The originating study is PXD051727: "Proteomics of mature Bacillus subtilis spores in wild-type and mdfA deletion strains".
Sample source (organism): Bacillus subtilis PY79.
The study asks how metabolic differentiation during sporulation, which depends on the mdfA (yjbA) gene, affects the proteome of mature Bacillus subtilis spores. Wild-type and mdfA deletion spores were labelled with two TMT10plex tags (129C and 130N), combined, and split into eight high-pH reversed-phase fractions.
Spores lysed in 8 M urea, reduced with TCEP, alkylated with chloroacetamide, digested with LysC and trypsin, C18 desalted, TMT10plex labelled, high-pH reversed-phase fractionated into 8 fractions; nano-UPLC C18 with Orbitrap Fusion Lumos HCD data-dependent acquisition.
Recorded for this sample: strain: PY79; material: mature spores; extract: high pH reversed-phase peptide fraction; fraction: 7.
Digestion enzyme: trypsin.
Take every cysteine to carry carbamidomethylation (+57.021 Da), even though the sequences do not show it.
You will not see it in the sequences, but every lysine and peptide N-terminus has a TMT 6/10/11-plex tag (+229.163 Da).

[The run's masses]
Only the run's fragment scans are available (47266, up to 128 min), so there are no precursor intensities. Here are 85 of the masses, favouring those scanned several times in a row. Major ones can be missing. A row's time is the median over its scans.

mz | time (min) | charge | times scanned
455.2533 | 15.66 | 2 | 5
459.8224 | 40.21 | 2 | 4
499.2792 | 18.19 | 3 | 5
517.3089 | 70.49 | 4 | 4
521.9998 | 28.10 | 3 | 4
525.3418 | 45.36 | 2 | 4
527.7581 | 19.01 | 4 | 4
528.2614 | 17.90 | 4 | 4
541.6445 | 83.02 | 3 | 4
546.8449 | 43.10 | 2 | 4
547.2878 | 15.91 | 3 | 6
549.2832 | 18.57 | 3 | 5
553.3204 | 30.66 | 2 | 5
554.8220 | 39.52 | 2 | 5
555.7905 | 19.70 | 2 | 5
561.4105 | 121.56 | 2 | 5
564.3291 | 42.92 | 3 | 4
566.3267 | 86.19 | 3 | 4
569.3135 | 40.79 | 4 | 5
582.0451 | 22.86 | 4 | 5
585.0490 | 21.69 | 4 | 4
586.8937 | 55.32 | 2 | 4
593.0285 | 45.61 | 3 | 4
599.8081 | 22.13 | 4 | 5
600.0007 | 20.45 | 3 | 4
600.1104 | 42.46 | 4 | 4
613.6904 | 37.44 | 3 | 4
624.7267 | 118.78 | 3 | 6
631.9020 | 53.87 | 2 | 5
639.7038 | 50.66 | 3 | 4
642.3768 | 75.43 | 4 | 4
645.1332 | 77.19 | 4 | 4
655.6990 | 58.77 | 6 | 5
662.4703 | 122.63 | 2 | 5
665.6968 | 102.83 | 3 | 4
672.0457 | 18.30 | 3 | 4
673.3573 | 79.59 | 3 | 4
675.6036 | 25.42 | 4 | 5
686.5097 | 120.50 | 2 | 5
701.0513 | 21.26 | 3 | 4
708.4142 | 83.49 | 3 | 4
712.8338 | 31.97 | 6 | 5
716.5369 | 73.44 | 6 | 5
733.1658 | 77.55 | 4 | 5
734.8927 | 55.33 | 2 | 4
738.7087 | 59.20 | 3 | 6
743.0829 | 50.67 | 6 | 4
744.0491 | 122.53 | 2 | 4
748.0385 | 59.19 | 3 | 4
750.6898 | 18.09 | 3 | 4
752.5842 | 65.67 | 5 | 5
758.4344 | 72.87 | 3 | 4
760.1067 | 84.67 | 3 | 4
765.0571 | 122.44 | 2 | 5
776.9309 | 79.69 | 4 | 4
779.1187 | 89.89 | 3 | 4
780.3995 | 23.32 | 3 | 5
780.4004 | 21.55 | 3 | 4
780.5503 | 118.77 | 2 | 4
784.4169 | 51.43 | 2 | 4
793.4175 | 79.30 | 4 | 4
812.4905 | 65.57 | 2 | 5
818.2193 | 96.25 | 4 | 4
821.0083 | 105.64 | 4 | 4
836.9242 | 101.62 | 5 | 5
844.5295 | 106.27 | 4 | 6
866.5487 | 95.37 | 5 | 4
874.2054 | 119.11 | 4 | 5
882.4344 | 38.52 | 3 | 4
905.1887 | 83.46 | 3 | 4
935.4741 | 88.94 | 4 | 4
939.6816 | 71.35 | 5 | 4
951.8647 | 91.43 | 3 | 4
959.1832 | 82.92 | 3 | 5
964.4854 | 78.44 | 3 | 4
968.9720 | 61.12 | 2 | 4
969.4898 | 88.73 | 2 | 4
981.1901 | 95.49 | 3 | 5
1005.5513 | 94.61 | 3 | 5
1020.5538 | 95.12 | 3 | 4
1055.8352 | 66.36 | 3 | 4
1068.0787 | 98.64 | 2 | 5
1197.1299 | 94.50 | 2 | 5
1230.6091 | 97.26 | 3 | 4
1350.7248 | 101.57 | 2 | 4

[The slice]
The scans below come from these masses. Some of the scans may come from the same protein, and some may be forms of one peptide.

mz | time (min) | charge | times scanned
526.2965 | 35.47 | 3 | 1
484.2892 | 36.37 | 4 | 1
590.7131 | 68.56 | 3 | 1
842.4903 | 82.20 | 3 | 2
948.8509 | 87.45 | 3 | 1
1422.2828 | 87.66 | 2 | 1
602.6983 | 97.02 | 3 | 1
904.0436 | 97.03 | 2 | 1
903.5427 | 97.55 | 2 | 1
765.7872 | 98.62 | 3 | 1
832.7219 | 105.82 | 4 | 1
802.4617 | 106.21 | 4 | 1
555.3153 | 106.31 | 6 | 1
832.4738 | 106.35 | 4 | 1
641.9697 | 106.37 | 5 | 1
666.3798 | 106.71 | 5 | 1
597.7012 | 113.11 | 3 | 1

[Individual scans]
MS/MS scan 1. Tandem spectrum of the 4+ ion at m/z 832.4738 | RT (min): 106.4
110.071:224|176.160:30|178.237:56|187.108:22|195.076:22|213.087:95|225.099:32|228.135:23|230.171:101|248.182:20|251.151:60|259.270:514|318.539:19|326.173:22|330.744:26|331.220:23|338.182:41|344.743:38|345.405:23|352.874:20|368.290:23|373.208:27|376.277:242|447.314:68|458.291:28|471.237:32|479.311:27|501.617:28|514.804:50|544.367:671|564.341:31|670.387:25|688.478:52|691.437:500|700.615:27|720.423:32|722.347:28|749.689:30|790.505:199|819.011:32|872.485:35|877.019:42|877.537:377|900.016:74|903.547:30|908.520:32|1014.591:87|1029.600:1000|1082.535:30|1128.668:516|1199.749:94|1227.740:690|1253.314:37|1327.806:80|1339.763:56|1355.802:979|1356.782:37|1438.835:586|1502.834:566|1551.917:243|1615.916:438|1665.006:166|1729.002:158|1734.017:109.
Call: TKPEDVVQM[+15.9949]LLSATPDLHSVFPAK
Conf.: 99%
Other candidates: none
Explained peaks:
mz,ion
1029.600,b5
1355.802,b8
1227.740,b7
544.367,y3
1438.835,b9-CH4SO
1502.834,b9
1128.668,b6
691.437,y4
1615.916,b10
877.537,y6
1551.917,b10-CH4SO
376.277,y1
110.071,Imm-H
790.505,y5
1665.006,b11-CH4SO
1729.002,b11
230.171,cleaved tag
213.087,internal-PD
1199.749,a7
1014.591,y7
1327.806,a8
900.016,b12-NH3 2+
447.314,y2
251.151,internal-LH
1339.763,y10
688.478,b2
338.182,internal-LHS
344.743,b2 2+
471.237,internal-HSVF
225.099,internal-HS
908.520,b12 2+
564.341,y8 2+
373.208,internal-LSAT
670.387,y10 2+
228.135,internal-VQ
331.220,b1
326.173,internal-PDL
187.108,internal-SV

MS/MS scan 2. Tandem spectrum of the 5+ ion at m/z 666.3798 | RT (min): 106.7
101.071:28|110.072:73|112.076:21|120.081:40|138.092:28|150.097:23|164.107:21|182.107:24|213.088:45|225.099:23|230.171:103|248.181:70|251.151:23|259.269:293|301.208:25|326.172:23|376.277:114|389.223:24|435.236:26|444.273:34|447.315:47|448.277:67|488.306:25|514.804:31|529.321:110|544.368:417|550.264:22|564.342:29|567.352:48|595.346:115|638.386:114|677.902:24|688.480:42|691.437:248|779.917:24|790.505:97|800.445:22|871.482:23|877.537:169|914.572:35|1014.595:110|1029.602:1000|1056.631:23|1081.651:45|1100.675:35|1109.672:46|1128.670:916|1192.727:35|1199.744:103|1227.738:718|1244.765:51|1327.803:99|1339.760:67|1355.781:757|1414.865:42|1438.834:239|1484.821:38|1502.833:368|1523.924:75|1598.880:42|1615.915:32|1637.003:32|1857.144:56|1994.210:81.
Call: TKPEDVVQM[+15.9949]LLSATPDLHSVFPAK as its M+1 isotope
Conf.: 99%
Other candidates: none
Explained peaks:
mz,ion
1029.602,b5
1128.670,b6
1227.738,b7
544.368,y3
1502.833,b9
691.437,y4
1438.834,b9-CH4SO
877.537,y6
376.277,y1
1014.595,y7
230.171,cleaved tag
1199.744,a7
790.505,y5
110.072,Imm-H
1339.760,y10
447.315,y2
1109.672,y8-H2O
213.088,internal-PD
688.480,b2
1598.880,y13
120.081,Imm-F
1484.821,b9-H2O
1100.675,a6
914.572,b4
1615.915,b10
564.342,y8 2+
101.071,Imm-Q
251.151,internal-LH
326.172,internal-PDL
225.099,internal-HS
550.264,internal-PDLHS

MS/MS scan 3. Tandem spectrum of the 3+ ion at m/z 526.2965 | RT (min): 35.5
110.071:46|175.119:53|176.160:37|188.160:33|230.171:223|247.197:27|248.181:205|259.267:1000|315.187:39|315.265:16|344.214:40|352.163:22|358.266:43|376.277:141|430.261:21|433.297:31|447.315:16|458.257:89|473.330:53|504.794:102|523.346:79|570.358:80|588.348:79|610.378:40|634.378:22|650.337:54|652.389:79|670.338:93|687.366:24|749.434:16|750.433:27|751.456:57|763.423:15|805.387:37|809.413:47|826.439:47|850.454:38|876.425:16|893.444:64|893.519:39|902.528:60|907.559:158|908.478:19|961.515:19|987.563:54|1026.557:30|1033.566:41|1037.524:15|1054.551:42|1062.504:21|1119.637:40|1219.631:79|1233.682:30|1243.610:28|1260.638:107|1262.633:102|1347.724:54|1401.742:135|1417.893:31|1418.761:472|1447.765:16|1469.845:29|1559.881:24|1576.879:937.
Call: NNPDRVEFK
Conf.: 90%
Other candidates: none
Explained peaks:
mz,ion
1576.879,precursor
230.171,cleaved tag
907.559,y5
376.277,y1
670.338,b4
458.257,b2
523.346,y2
652.389,y3
751.456,y4
826.439,b5
809.413,b5-NH3
358.266,y1-H2O
1054.551,b7
344.214,b1
1119.637,y7
1026.557,a7
1233.682,y8
634.378,y3-H2O
430.261,a2
908.478,b6-NH3
1037.524,b7-NH3

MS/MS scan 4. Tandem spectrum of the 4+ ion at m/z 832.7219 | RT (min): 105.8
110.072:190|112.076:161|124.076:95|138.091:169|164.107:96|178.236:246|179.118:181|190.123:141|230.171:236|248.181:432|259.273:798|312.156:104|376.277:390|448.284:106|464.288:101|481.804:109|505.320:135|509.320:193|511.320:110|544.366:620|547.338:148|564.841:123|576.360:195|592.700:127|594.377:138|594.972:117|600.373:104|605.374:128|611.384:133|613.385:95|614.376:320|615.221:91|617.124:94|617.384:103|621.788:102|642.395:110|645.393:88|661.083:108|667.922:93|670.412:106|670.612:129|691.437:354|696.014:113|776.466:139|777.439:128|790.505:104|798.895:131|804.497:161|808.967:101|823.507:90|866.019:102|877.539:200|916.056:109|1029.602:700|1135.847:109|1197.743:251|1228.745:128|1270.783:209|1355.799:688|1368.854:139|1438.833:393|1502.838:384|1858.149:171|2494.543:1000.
Call: TKPEDVVQM[+15.9949]LLSATPDLHSVFPAK as its M+1 isotope
Conf.: 90%
Other candidates: none
Explained peaks:
mz,ion
1029.602,b5
1355.799,b8
544.366,y3
1438.833,b9-CH4SO
376.277,y1
1502.838,b9
691.437,y4
614.376,b7 2+
230.171,cleaved tag
877.539,y6
110.072,Imm-H
605.374,b7-H2O 2+
564.841,b6 2+
790.505,y5

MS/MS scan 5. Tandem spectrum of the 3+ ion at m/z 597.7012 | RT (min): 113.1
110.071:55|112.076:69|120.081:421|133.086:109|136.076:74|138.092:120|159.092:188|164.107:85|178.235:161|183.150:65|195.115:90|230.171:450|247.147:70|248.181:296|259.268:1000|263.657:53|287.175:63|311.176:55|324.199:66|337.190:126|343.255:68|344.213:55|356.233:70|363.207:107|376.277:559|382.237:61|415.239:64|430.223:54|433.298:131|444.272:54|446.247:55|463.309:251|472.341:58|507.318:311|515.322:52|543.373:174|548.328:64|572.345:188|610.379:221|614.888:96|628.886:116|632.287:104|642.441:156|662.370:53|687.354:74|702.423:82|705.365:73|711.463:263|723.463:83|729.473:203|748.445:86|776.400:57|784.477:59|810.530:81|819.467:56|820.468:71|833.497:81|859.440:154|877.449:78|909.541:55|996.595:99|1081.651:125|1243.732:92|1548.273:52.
Call: VTIVSVIDNLMK as its M+1 isotope
Conf.: 90%
Other candidates: none
Explained peaks:
mz,ion
376.277,y1
230.171,cleaved tag
507.318,y2
711.463,b5-H2O
729.473,b5
543.373,b3
642.441,b4
810.530,b6-H2O

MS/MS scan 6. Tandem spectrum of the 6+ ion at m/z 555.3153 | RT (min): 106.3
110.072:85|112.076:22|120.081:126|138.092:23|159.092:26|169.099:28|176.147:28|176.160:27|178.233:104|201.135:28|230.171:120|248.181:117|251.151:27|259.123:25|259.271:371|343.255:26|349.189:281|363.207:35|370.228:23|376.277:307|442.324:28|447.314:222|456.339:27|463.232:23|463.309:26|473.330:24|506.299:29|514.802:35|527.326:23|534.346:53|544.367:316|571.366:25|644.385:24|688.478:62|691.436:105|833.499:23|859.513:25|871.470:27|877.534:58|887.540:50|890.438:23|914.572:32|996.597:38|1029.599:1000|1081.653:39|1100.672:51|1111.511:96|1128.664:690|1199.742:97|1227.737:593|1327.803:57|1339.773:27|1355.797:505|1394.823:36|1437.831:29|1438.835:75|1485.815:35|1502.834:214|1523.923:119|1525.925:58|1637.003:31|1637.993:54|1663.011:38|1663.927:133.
Same neutral mass as scan 1, at another charge and at about the same time. Recurring here: that scan's b8, b9, y1, y2, y3, y4, y6 and y10.
Call: TKPEDVVQM[+15.9949]LLSATPDLHSVFPAK
Conf.: 99%
Other candidates: none
Explained peaks:
mz,ion
1029.599,b5
1128.664,b6
1227.737,b7
1355.797,b8
544.367,y3
376.277,y1
447.314,y2
1502.834,b9
120.081,Imm-F
230.171,cleaved tag
691.436,y4
1199.742,a7
110.072,Imm-H
1438.835,b9-CH4SO
688.478,b2
877.534,y6
1327.803,a8
1100.672,a6
1485.815,b9-NH3
914.572,b4
506.299,b5-H2O 2+
169.099,internal-PA
1339.773,y10
251.151,internal-LH
463.232,internal-PDLH

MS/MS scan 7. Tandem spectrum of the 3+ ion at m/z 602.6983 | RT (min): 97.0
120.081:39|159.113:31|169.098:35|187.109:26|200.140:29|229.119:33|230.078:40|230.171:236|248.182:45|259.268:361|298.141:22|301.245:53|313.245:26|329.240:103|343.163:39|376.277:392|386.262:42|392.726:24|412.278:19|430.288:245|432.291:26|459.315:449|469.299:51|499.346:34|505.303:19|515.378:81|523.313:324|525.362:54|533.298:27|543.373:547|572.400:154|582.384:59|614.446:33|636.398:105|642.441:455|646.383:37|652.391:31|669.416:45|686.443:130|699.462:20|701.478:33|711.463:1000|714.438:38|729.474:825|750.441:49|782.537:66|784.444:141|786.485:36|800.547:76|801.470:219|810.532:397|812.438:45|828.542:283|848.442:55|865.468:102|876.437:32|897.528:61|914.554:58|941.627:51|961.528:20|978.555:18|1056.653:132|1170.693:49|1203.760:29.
Call: VTIVSVIDNLM[+15.9949]K
Conf.: 99%
Other candidates: none
Explained peaks:
mz,ion
711.463,b5-H2O
729.474,b5
543.373,b3
642.441,b4
459.315,y2-CH4SO
810.532,b6-H2O
376.277,y1
523.313,y2
828.542,b6
430.288,b2
230.171,cleaved tag
801.470,y5-CH4SO
572.400,y3-CH4SO
1056.653,b8
686.443,y4-CH4SO
636.398,y3
329.240,b1
865.468,y5
515.378,a3
800.547,a6
914.554,y6-CH4SO
848.442,y5-NH3
525.362,b3-H2O
301.245,a1
941.627,b7
1170.693,b9
750.441,y4
230.078,internal-DN
343.163,internal-IDN
169.098,internal-VS-H2O
229.119,internal-ID
701.478,a5
614.446,a4
159.113,internal-VS-CO
187.109,internal-VS
961.528,y6-NH3
412.278,b2-H2O
505.303,y2-H2O
978.555,y6

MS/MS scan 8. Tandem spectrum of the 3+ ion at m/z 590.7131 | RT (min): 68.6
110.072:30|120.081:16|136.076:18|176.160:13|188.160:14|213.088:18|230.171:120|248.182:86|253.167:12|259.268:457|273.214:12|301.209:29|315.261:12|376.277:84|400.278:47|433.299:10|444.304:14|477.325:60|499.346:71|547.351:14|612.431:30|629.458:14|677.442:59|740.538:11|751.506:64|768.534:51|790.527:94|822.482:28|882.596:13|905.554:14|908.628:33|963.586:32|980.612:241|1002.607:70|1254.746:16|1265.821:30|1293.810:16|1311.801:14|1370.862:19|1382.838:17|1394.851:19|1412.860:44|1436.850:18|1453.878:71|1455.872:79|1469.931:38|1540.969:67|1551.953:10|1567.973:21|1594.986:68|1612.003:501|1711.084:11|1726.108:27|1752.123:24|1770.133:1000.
Call: AVVLRPDLSLTK
Conf.: 99%
Other candidates: none
Explained peaks:
mz,ion
1770.133,precursor
980.612,b7
230.171,cleaved tag
790.527,y5
376.277,y1
499.346,b3
1002.607,y7
751.506,b5-NH3
477.325,y2
677.442,y4
768.534,b5
400.278,b2
1469.931,y11
963.586,b7-NH3
612.431,b4
1265.821,a10
301.209,b1
1370.862,y10
1394.851,b11
1293.810,b10
547.351,b8 2+
905.554,y6
273.214,a1
740.538,a5
433.299,b6 2+

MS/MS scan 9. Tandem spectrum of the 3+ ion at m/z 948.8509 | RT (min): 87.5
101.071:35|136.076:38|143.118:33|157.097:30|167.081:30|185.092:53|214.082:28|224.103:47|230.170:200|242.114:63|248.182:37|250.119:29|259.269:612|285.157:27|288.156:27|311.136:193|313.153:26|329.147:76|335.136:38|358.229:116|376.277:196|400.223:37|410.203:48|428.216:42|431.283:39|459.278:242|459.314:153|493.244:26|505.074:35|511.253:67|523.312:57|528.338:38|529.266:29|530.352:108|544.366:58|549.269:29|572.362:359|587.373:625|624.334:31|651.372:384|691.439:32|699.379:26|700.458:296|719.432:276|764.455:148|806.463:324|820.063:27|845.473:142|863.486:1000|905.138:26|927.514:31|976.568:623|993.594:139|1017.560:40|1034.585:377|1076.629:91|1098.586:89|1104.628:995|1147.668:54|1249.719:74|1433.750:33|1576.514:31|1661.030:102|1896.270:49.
Call: QTIFSGIQPSGSVTLGNYIGAM[+15.9949]K as its M+1 isotope
Conf.: 99%
Other candidates: none
Explained peaks:
mz,ion
863.486,b6
1104.628,b8
587.373,y4-CH4SO
976.568,b7
651.372,y4
1034.585,y8-CH4SO
572.362,b3
806.463,b5
700.458,y5-CH4SO
719.432,b4
459.278,b2
230.170,cleaved tag
376.277,y1
459.314,y2-CH4SO
764.455,y5
845.473,b6-H2O
358.229,b1
530.352,y3-CH4SO
1076.629,a8
1098.586,y8
329.147,internal-PSGS
242.114,internal-PSG
544.366,a3
523.312,y2
1147.668,y9-CH4SO
185.092,internal-PS
224.103,internal-PSG-H2O
428.216,internal-PSGSV
431.283,a2
335.136,internal-GNY
136.076,Imm-Y
101.071,Imm-Q
691.439,a4
927.514,y6
167.081,internal-PS-H2O
157.097,internal-PS-CO
529.266,internal-PSGSVT
285.157,internal-LGN
288.156,internal-SVT
313.153,internal-QPS

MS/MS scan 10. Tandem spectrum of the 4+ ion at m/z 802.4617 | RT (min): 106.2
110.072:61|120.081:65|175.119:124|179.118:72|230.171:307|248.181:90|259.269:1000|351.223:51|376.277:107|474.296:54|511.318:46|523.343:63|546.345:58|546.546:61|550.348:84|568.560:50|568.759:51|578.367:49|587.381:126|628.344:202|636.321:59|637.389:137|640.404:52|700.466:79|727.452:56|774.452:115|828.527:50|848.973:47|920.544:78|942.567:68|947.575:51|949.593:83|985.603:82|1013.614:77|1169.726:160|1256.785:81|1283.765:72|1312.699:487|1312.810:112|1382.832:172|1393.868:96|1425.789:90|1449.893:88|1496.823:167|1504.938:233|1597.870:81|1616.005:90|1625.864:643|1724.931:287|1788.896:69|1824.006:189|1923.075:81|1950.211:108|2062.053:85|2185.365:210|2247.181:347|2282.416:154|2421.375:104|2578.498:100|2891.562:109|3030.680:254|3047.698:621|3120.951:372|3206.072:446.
Call: GYGEFKGDLAEVVVNALKPIQDR as its M+1 isotope
Conf.: 99%
Other candidates: none
Explained peaks:
mz,ion
1625.864,b11
1312.699,b8
230.171,cleaved tag
1724.931,b12
628.344,y5
1824.006,b13
1382.832,y10
1496.823,b10
1169.726,y8
175.119,y1
2578.498,b18
1425.789,b9
985.603,y6
1597.870,a11
1923.075,b14
1283.765,y9
120.081,Imm-F
636.321,b4
947.575,y15 2+

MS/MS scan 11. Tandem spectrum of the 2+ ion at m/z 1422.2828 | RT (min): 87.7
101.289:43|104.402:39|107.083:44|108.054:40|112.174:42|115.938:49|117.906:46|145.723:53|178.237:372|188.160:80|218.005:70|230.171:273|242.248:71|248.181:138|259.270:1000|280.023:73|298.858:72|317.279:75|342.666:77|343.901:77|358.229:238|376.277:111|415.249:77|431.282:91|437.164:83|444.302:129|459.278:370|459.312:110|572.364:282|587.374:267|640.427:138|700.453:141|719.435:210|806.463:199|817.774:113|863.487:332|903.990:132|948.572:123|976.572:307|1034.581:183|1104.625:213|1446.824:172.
Call: QTIFSGIQPSGSVTLGNYIGAM[+15.9949]K
Conf.: 90%
Other candidates: none
Explained peaks:
mz,ion
459.278,b2
863.487,b6
976.572,b7
572.364,b3
230.171,cleaved tag
587.374,y4-CH4SO
358.229,b1
1104.625,b8
719.435,b4
806.463,b5
1034.581,y8-CH4SO
700.453,y5-CH4SO
948.572,a7
376.277,y1
459.312,y2-CH4SO
431.282,a2

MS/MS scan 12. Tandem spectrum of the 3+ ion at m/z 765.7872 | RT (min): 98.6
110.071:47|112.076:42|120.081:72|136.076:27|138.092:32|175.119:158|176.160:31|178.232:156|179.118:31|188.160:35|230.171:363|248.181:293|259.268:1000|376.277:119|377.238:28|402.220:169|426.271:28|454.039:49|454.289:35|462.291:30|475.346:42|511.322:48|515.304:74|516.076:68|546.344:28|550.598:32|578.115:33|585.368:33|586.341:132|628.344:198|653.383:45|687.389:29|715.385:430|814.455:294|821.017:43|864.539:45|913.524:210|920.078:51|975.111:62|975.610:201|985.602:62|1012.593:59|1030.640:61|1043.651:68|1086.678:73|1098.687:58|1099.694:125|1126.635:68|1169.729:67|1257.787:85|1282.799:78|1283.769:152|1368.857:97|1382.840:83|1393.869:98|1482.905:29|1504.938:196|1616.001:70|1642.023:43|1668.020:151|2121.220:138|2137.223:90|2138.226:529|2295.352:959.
Call: GDLAEVVVNALKPIQDR
Conf.: 99%
Other candidates: none
Explained peaks:
mz,ion
2295.352,precursor
715.385,b5
230.171,cleaved tag
814.455,b6
913.524,b7
628.344,y5
402.220,b2
175.119,y1
1283.769,y9
1668.020,b12
586.341,b4
1382.840,y10
515.304,b3
1126.635,b9
1169.729,y8
985.602,y6
1012.593,b8
1098.687,y7
585.368,y8 2+
687.389,a5

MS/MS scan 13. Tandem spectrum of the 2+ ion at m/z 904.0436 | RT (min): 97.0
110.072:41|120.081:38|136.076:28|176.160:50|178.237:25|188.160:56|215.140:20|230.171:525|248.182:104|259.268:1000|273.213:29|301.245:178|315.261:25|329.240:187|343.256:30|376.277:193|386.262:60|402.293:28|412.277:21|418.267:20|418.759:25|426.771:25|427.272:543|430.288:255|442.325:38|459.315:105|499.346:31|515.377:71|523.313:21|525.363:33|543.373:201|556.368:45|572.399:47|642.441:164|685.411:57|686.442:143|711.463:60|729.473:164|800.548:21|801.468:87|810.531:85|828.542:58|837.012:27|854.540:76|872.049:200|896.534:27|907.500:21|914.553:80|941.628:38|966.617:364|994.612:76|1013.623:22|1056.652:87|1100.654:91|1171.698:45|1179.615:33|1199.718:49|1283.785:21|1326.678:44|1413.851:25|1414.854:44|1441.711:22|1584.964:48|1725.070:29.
Call: VTIVSVIDNLM[+15.9949]K as its M+1 isotope
Conf.: 98%
Other candidates: none
Explained peaks:
mz,ion
230.171,cleaved tag
430.288,b2
543.373,b3
376.277,y1
329.240,b1
301.245,a1
729.473,b5
642.441,b4
686.442,y4-CH4SO
459.315,y2-CH4SO
1100.654,y8-CH4SO
801.468,y5-CH4SO
1056.652,b8
810.531,b6-H2O
914.553,y6-CH4SO
515.377,a3
711.463,b5-H2O
828.542,b6
1199.718,y9-CH4SO
572.399,y3-CH4SO
1414.854,y11-CH4SO iso1
941.628,b7
525.363,b3-H2O
402.293,a2
1413.851,y11-CH4SO
1013.623,y7-CH4SO
800.548,a6
523.313,y2
412.277,b2-H2O
1283.785,b10

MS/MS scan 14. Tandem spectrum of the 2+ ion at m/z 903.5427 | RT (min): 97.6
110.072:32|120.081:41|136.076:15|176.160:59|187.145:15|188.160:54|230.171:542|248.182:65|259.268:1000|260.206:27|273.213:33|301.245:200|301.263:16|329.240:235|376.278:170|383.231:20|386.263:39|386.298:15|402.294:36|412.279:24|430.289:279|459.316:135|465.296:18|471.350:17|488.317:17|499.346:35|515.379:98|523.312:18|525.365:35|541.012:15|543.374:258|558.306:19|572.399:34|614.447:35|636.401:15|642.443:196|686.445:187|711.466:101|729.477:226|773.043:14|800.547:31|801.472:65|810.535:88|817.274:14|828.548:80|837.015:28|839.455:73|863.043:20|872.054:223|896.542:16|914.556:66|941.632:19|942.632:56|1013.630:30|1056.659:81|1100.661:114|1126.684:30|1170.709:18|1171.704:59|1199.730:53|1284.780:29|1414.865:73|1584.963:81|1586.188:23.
The same neutral mass as scan 7, in a different charge state. Shared peaks include scan 7's b5, b6, b7, b8, b9, y1, y2 and y3.
Call: VTIVSVIDNLM[+15.9949]K
Conf.: 99%
Other candidates: none
Explained peaks:
mz,ion
230.171,cleaved tag
430.289,b2
543.374,b3
329.240,b1
729.477,b5
301.245,a1
642.443,b4
686.445,y4-CH4SO
376.278,y1
459.316,y2-CH4SO
1100.661,y8-CH4SO
711.466,b5-H2O
515.379,a3
810.535,b6-H2O
1056.659,b8
828.548,b6
914.556,y6-CH4SO
801.472,y5-CH4SO
1199.730,y9-CH4SO
402.294,a2
525.365,b3-H2O
614.447,a4
572.399,y3-CH4SO
800.547,a6
1013.630,y7-CH4SO
412.279,b2-H2O
941.632,b7
523.312,y2
1170.709,b9
636.401,y3

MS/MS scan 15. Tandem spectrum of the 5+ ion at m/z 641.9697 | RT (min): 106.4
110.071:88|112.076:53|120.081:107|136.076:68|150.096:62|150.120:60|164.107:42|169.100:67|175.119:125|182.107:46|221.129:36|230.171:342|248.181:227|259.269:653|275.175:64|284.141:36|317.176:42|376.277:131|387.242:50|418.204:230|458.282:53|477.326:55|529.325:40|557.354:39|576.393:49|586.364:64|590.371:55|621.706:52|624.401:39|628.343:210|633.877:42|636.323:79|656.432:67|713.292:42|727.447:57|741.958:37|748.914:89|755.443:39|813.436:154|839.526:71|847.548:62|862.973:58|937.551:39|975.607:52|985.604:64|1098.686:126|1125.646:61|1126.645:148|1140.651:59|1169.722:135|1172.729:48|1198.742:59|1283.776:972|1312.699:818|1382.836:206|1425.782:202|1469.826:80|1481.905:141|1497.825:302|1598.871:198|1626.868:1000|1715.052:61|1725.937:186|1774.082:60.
Against scan 12, this peptide measures about 910.47 Da heavier. The peaks in common include that scan's y1, y5, y6, y7, y8, y9 and y10. Moved by the same mass: that scan's b2 to 1312.699 (b8 here), b3 to 1425.782 (b9 here).
Call: GYGEFKGDLAEVVVNALKPIQDR
Conf.: 99%
Other candidates: none
Explained peaks:
mz,ion
1283.776,y9
1312.699,b8
230.171,cleaved tag
418.204,y3
628.343,y5
1382.836,y10
1425.782,b9
813.436,b11 2+
1481.905,y11
1169.722,y8
1098.686,y7
175.119,y1
120.081,Imm-F
748.914,b10 2+
636.323,b4
136.076,Imm-Y
656.432,internal-NALK
985.604,y6
1140.651,b6
862.973,b12 2+
633.877,y9-NH3 2+

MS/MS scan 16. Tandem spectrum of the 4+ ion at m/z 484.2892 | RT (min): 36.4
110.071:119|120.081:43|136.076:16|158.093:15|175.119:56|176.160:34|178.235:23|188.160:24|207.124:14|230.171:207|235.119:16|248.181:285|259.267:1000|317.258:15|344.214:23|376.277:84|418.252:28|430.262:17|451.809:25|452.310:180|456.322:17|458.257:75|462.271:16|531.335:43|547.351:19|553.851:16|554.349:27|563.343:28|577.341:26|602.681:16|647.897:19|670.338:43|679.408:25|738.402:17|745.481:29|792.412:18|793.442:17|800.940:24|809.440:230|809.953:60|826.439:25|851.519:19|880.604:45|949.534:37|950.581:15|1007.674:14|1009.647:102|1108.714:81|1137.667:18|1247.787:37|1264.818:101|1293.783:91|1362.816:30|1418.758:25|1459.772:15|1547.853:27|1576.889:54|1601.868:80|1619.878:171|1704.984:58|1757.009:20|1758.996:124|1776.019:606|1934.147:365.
Relative to scan 3, this peptide measures about 357.26 Da heavier. Recurring here: that scan's b1, b2, b4, b5 and y1. Shifted by that mass: scan 3's y2 to 880.604 (y3 here), y3 to 1009.647 (y4 here), y4 to 1108.714 (y5 here), y5 to 1264.818 (y6 here).
Call: NNPDRVEFKK
Conf.: 90%
Other candidates: none
Explained peaks:
mz,ion
1934.147,precursor
230.171,cleaved tag
1009.647,y4
1264.818,y6
376.277,y1
1108.714,y5
458.257,b2
880.604,y3
120.081,Imm-F
670.338,b4
1247.787,y6-NH3
1362.816,y7-NH3
826.439,b5
344.214,b1
430.262,a2

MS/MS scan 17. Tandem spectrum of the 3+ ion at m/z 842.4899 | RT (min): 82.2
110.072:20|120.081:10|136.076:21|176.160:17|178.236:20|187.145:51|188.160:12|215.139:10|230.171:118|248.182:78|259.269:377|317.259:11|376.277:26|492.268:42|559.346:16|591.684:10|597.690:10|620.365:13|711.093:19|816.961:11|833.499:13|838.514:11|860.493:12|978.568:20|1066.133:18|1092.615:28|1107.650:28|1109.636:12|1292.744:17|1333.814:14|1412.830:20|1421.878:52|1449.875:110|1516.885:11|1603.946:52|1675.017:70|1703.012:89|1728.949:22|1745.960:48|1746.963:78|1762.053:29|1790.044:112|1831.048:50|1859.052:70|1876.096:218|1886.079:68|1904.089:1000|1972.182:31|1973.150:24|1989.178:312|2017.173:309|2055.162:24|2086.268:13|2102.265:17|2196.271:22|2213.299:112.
Call: FDKENKPGVSNLLTIY
Conf.: 99%
Other candidates: none
Explained peaks:
mz,ion
1904.089,b11
1989.178,a12
2017.173,b12
1876.096,a11
230.171,cleaved tag
2213.299,b14-H2O
1790.044,b10
1449.875,b6
1703.012,b9
1675.017,a9
1886.079,b11-H2O
1421.878,a6
1603.946,b8
187.145,internal-LT-CO
492.268,b2
1762.053,a10
1107.650,b14-NH3 2+
1092.615,b5
136.076,Imm-Y
978.568,b4
120.081,Imm-F
215.139,internal-LT

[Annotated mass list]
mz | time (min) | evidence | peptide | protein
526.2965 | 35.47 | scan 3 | NNPDRVEFK | rpmGA
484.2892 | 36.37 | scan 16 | NNPDRVEFKK | rpmGA
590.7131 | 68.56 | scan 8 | AVVLRPDLSLTK | aroH
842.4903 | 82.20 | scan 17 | FDKENKPGVSNLLTIY | trpS
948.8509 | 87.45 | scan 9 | QTIFSGIQPSGSVTLGNYIGAM[+15.9949]K as its M+1 isotope | trpS
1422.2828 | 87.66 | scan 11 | QTIFSGIQPSGSVTLGNYIGAM[+15.9949]K | trpS
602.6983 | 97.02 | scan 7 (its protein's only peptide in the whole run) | VTIVSVIDNLM[+15.9949]K | argC (rests on one peptide)
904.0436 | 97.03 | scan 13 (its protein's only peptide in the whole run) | VTIVSVIDNLM[+15.9949]K as its M+1 isotope | argC (rests on one peptide)
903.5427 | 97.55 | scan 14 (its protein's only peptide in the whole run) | VTIVSVIDNLM[+15.9949]K | argC (rests on one peptide)
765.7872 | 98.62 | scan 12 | GDLAEVVVNALKPIQDR | trpS
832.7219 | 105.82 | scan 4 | TKPEDVVQM[+15.9949]LLSATPDLHSVFPAK as its M+1 isotope | aroH
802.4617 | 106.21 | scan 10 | GYGEFKGDLAEVVVNALKPIQDR as its M+1 isotope | trpS
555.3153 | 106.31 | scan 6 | TKPEDVVQM[+15.9949]LLSATPDLHSVFPAK | aroH
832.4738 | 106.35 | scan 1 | TKPEDVVQM[+15.9949]LLSATPDLHSVFPAK | aroH
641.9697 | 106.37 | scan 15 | GYGEFKGDLAEVVVNALKPIQDR | trpS
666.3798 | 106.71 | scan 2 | TKPEDVVQM[+15.9949]LLSATPDLHSVFPAK as its M+1 isotope | aroH
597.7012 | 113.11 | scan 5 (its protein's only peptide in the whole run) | VTIVSVIDNLMK as its M+1 isotope | argC (rests on one peptide)

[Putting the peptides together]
- Scans 1, 2, 4, 6 and 8: 2 peptides of chorismate mutase (aroH, A3F3H0). These scans cover residues 36-59 and 111-122 of its 126 residues.
- Scans 3 and 16: 2 peptides of Large ribosomal subunit protein bL33A (rpmGA, P56849). These scans cover residues 25-34 of its 49 residues.
- Scans 9, 10, 11, 12, 15 and 17: 4 peptides of Tryptophan--tRNA ligase (trpS, P21656). These scans cover residues 3-25, 231-246 and 265-287 of its 330 residues.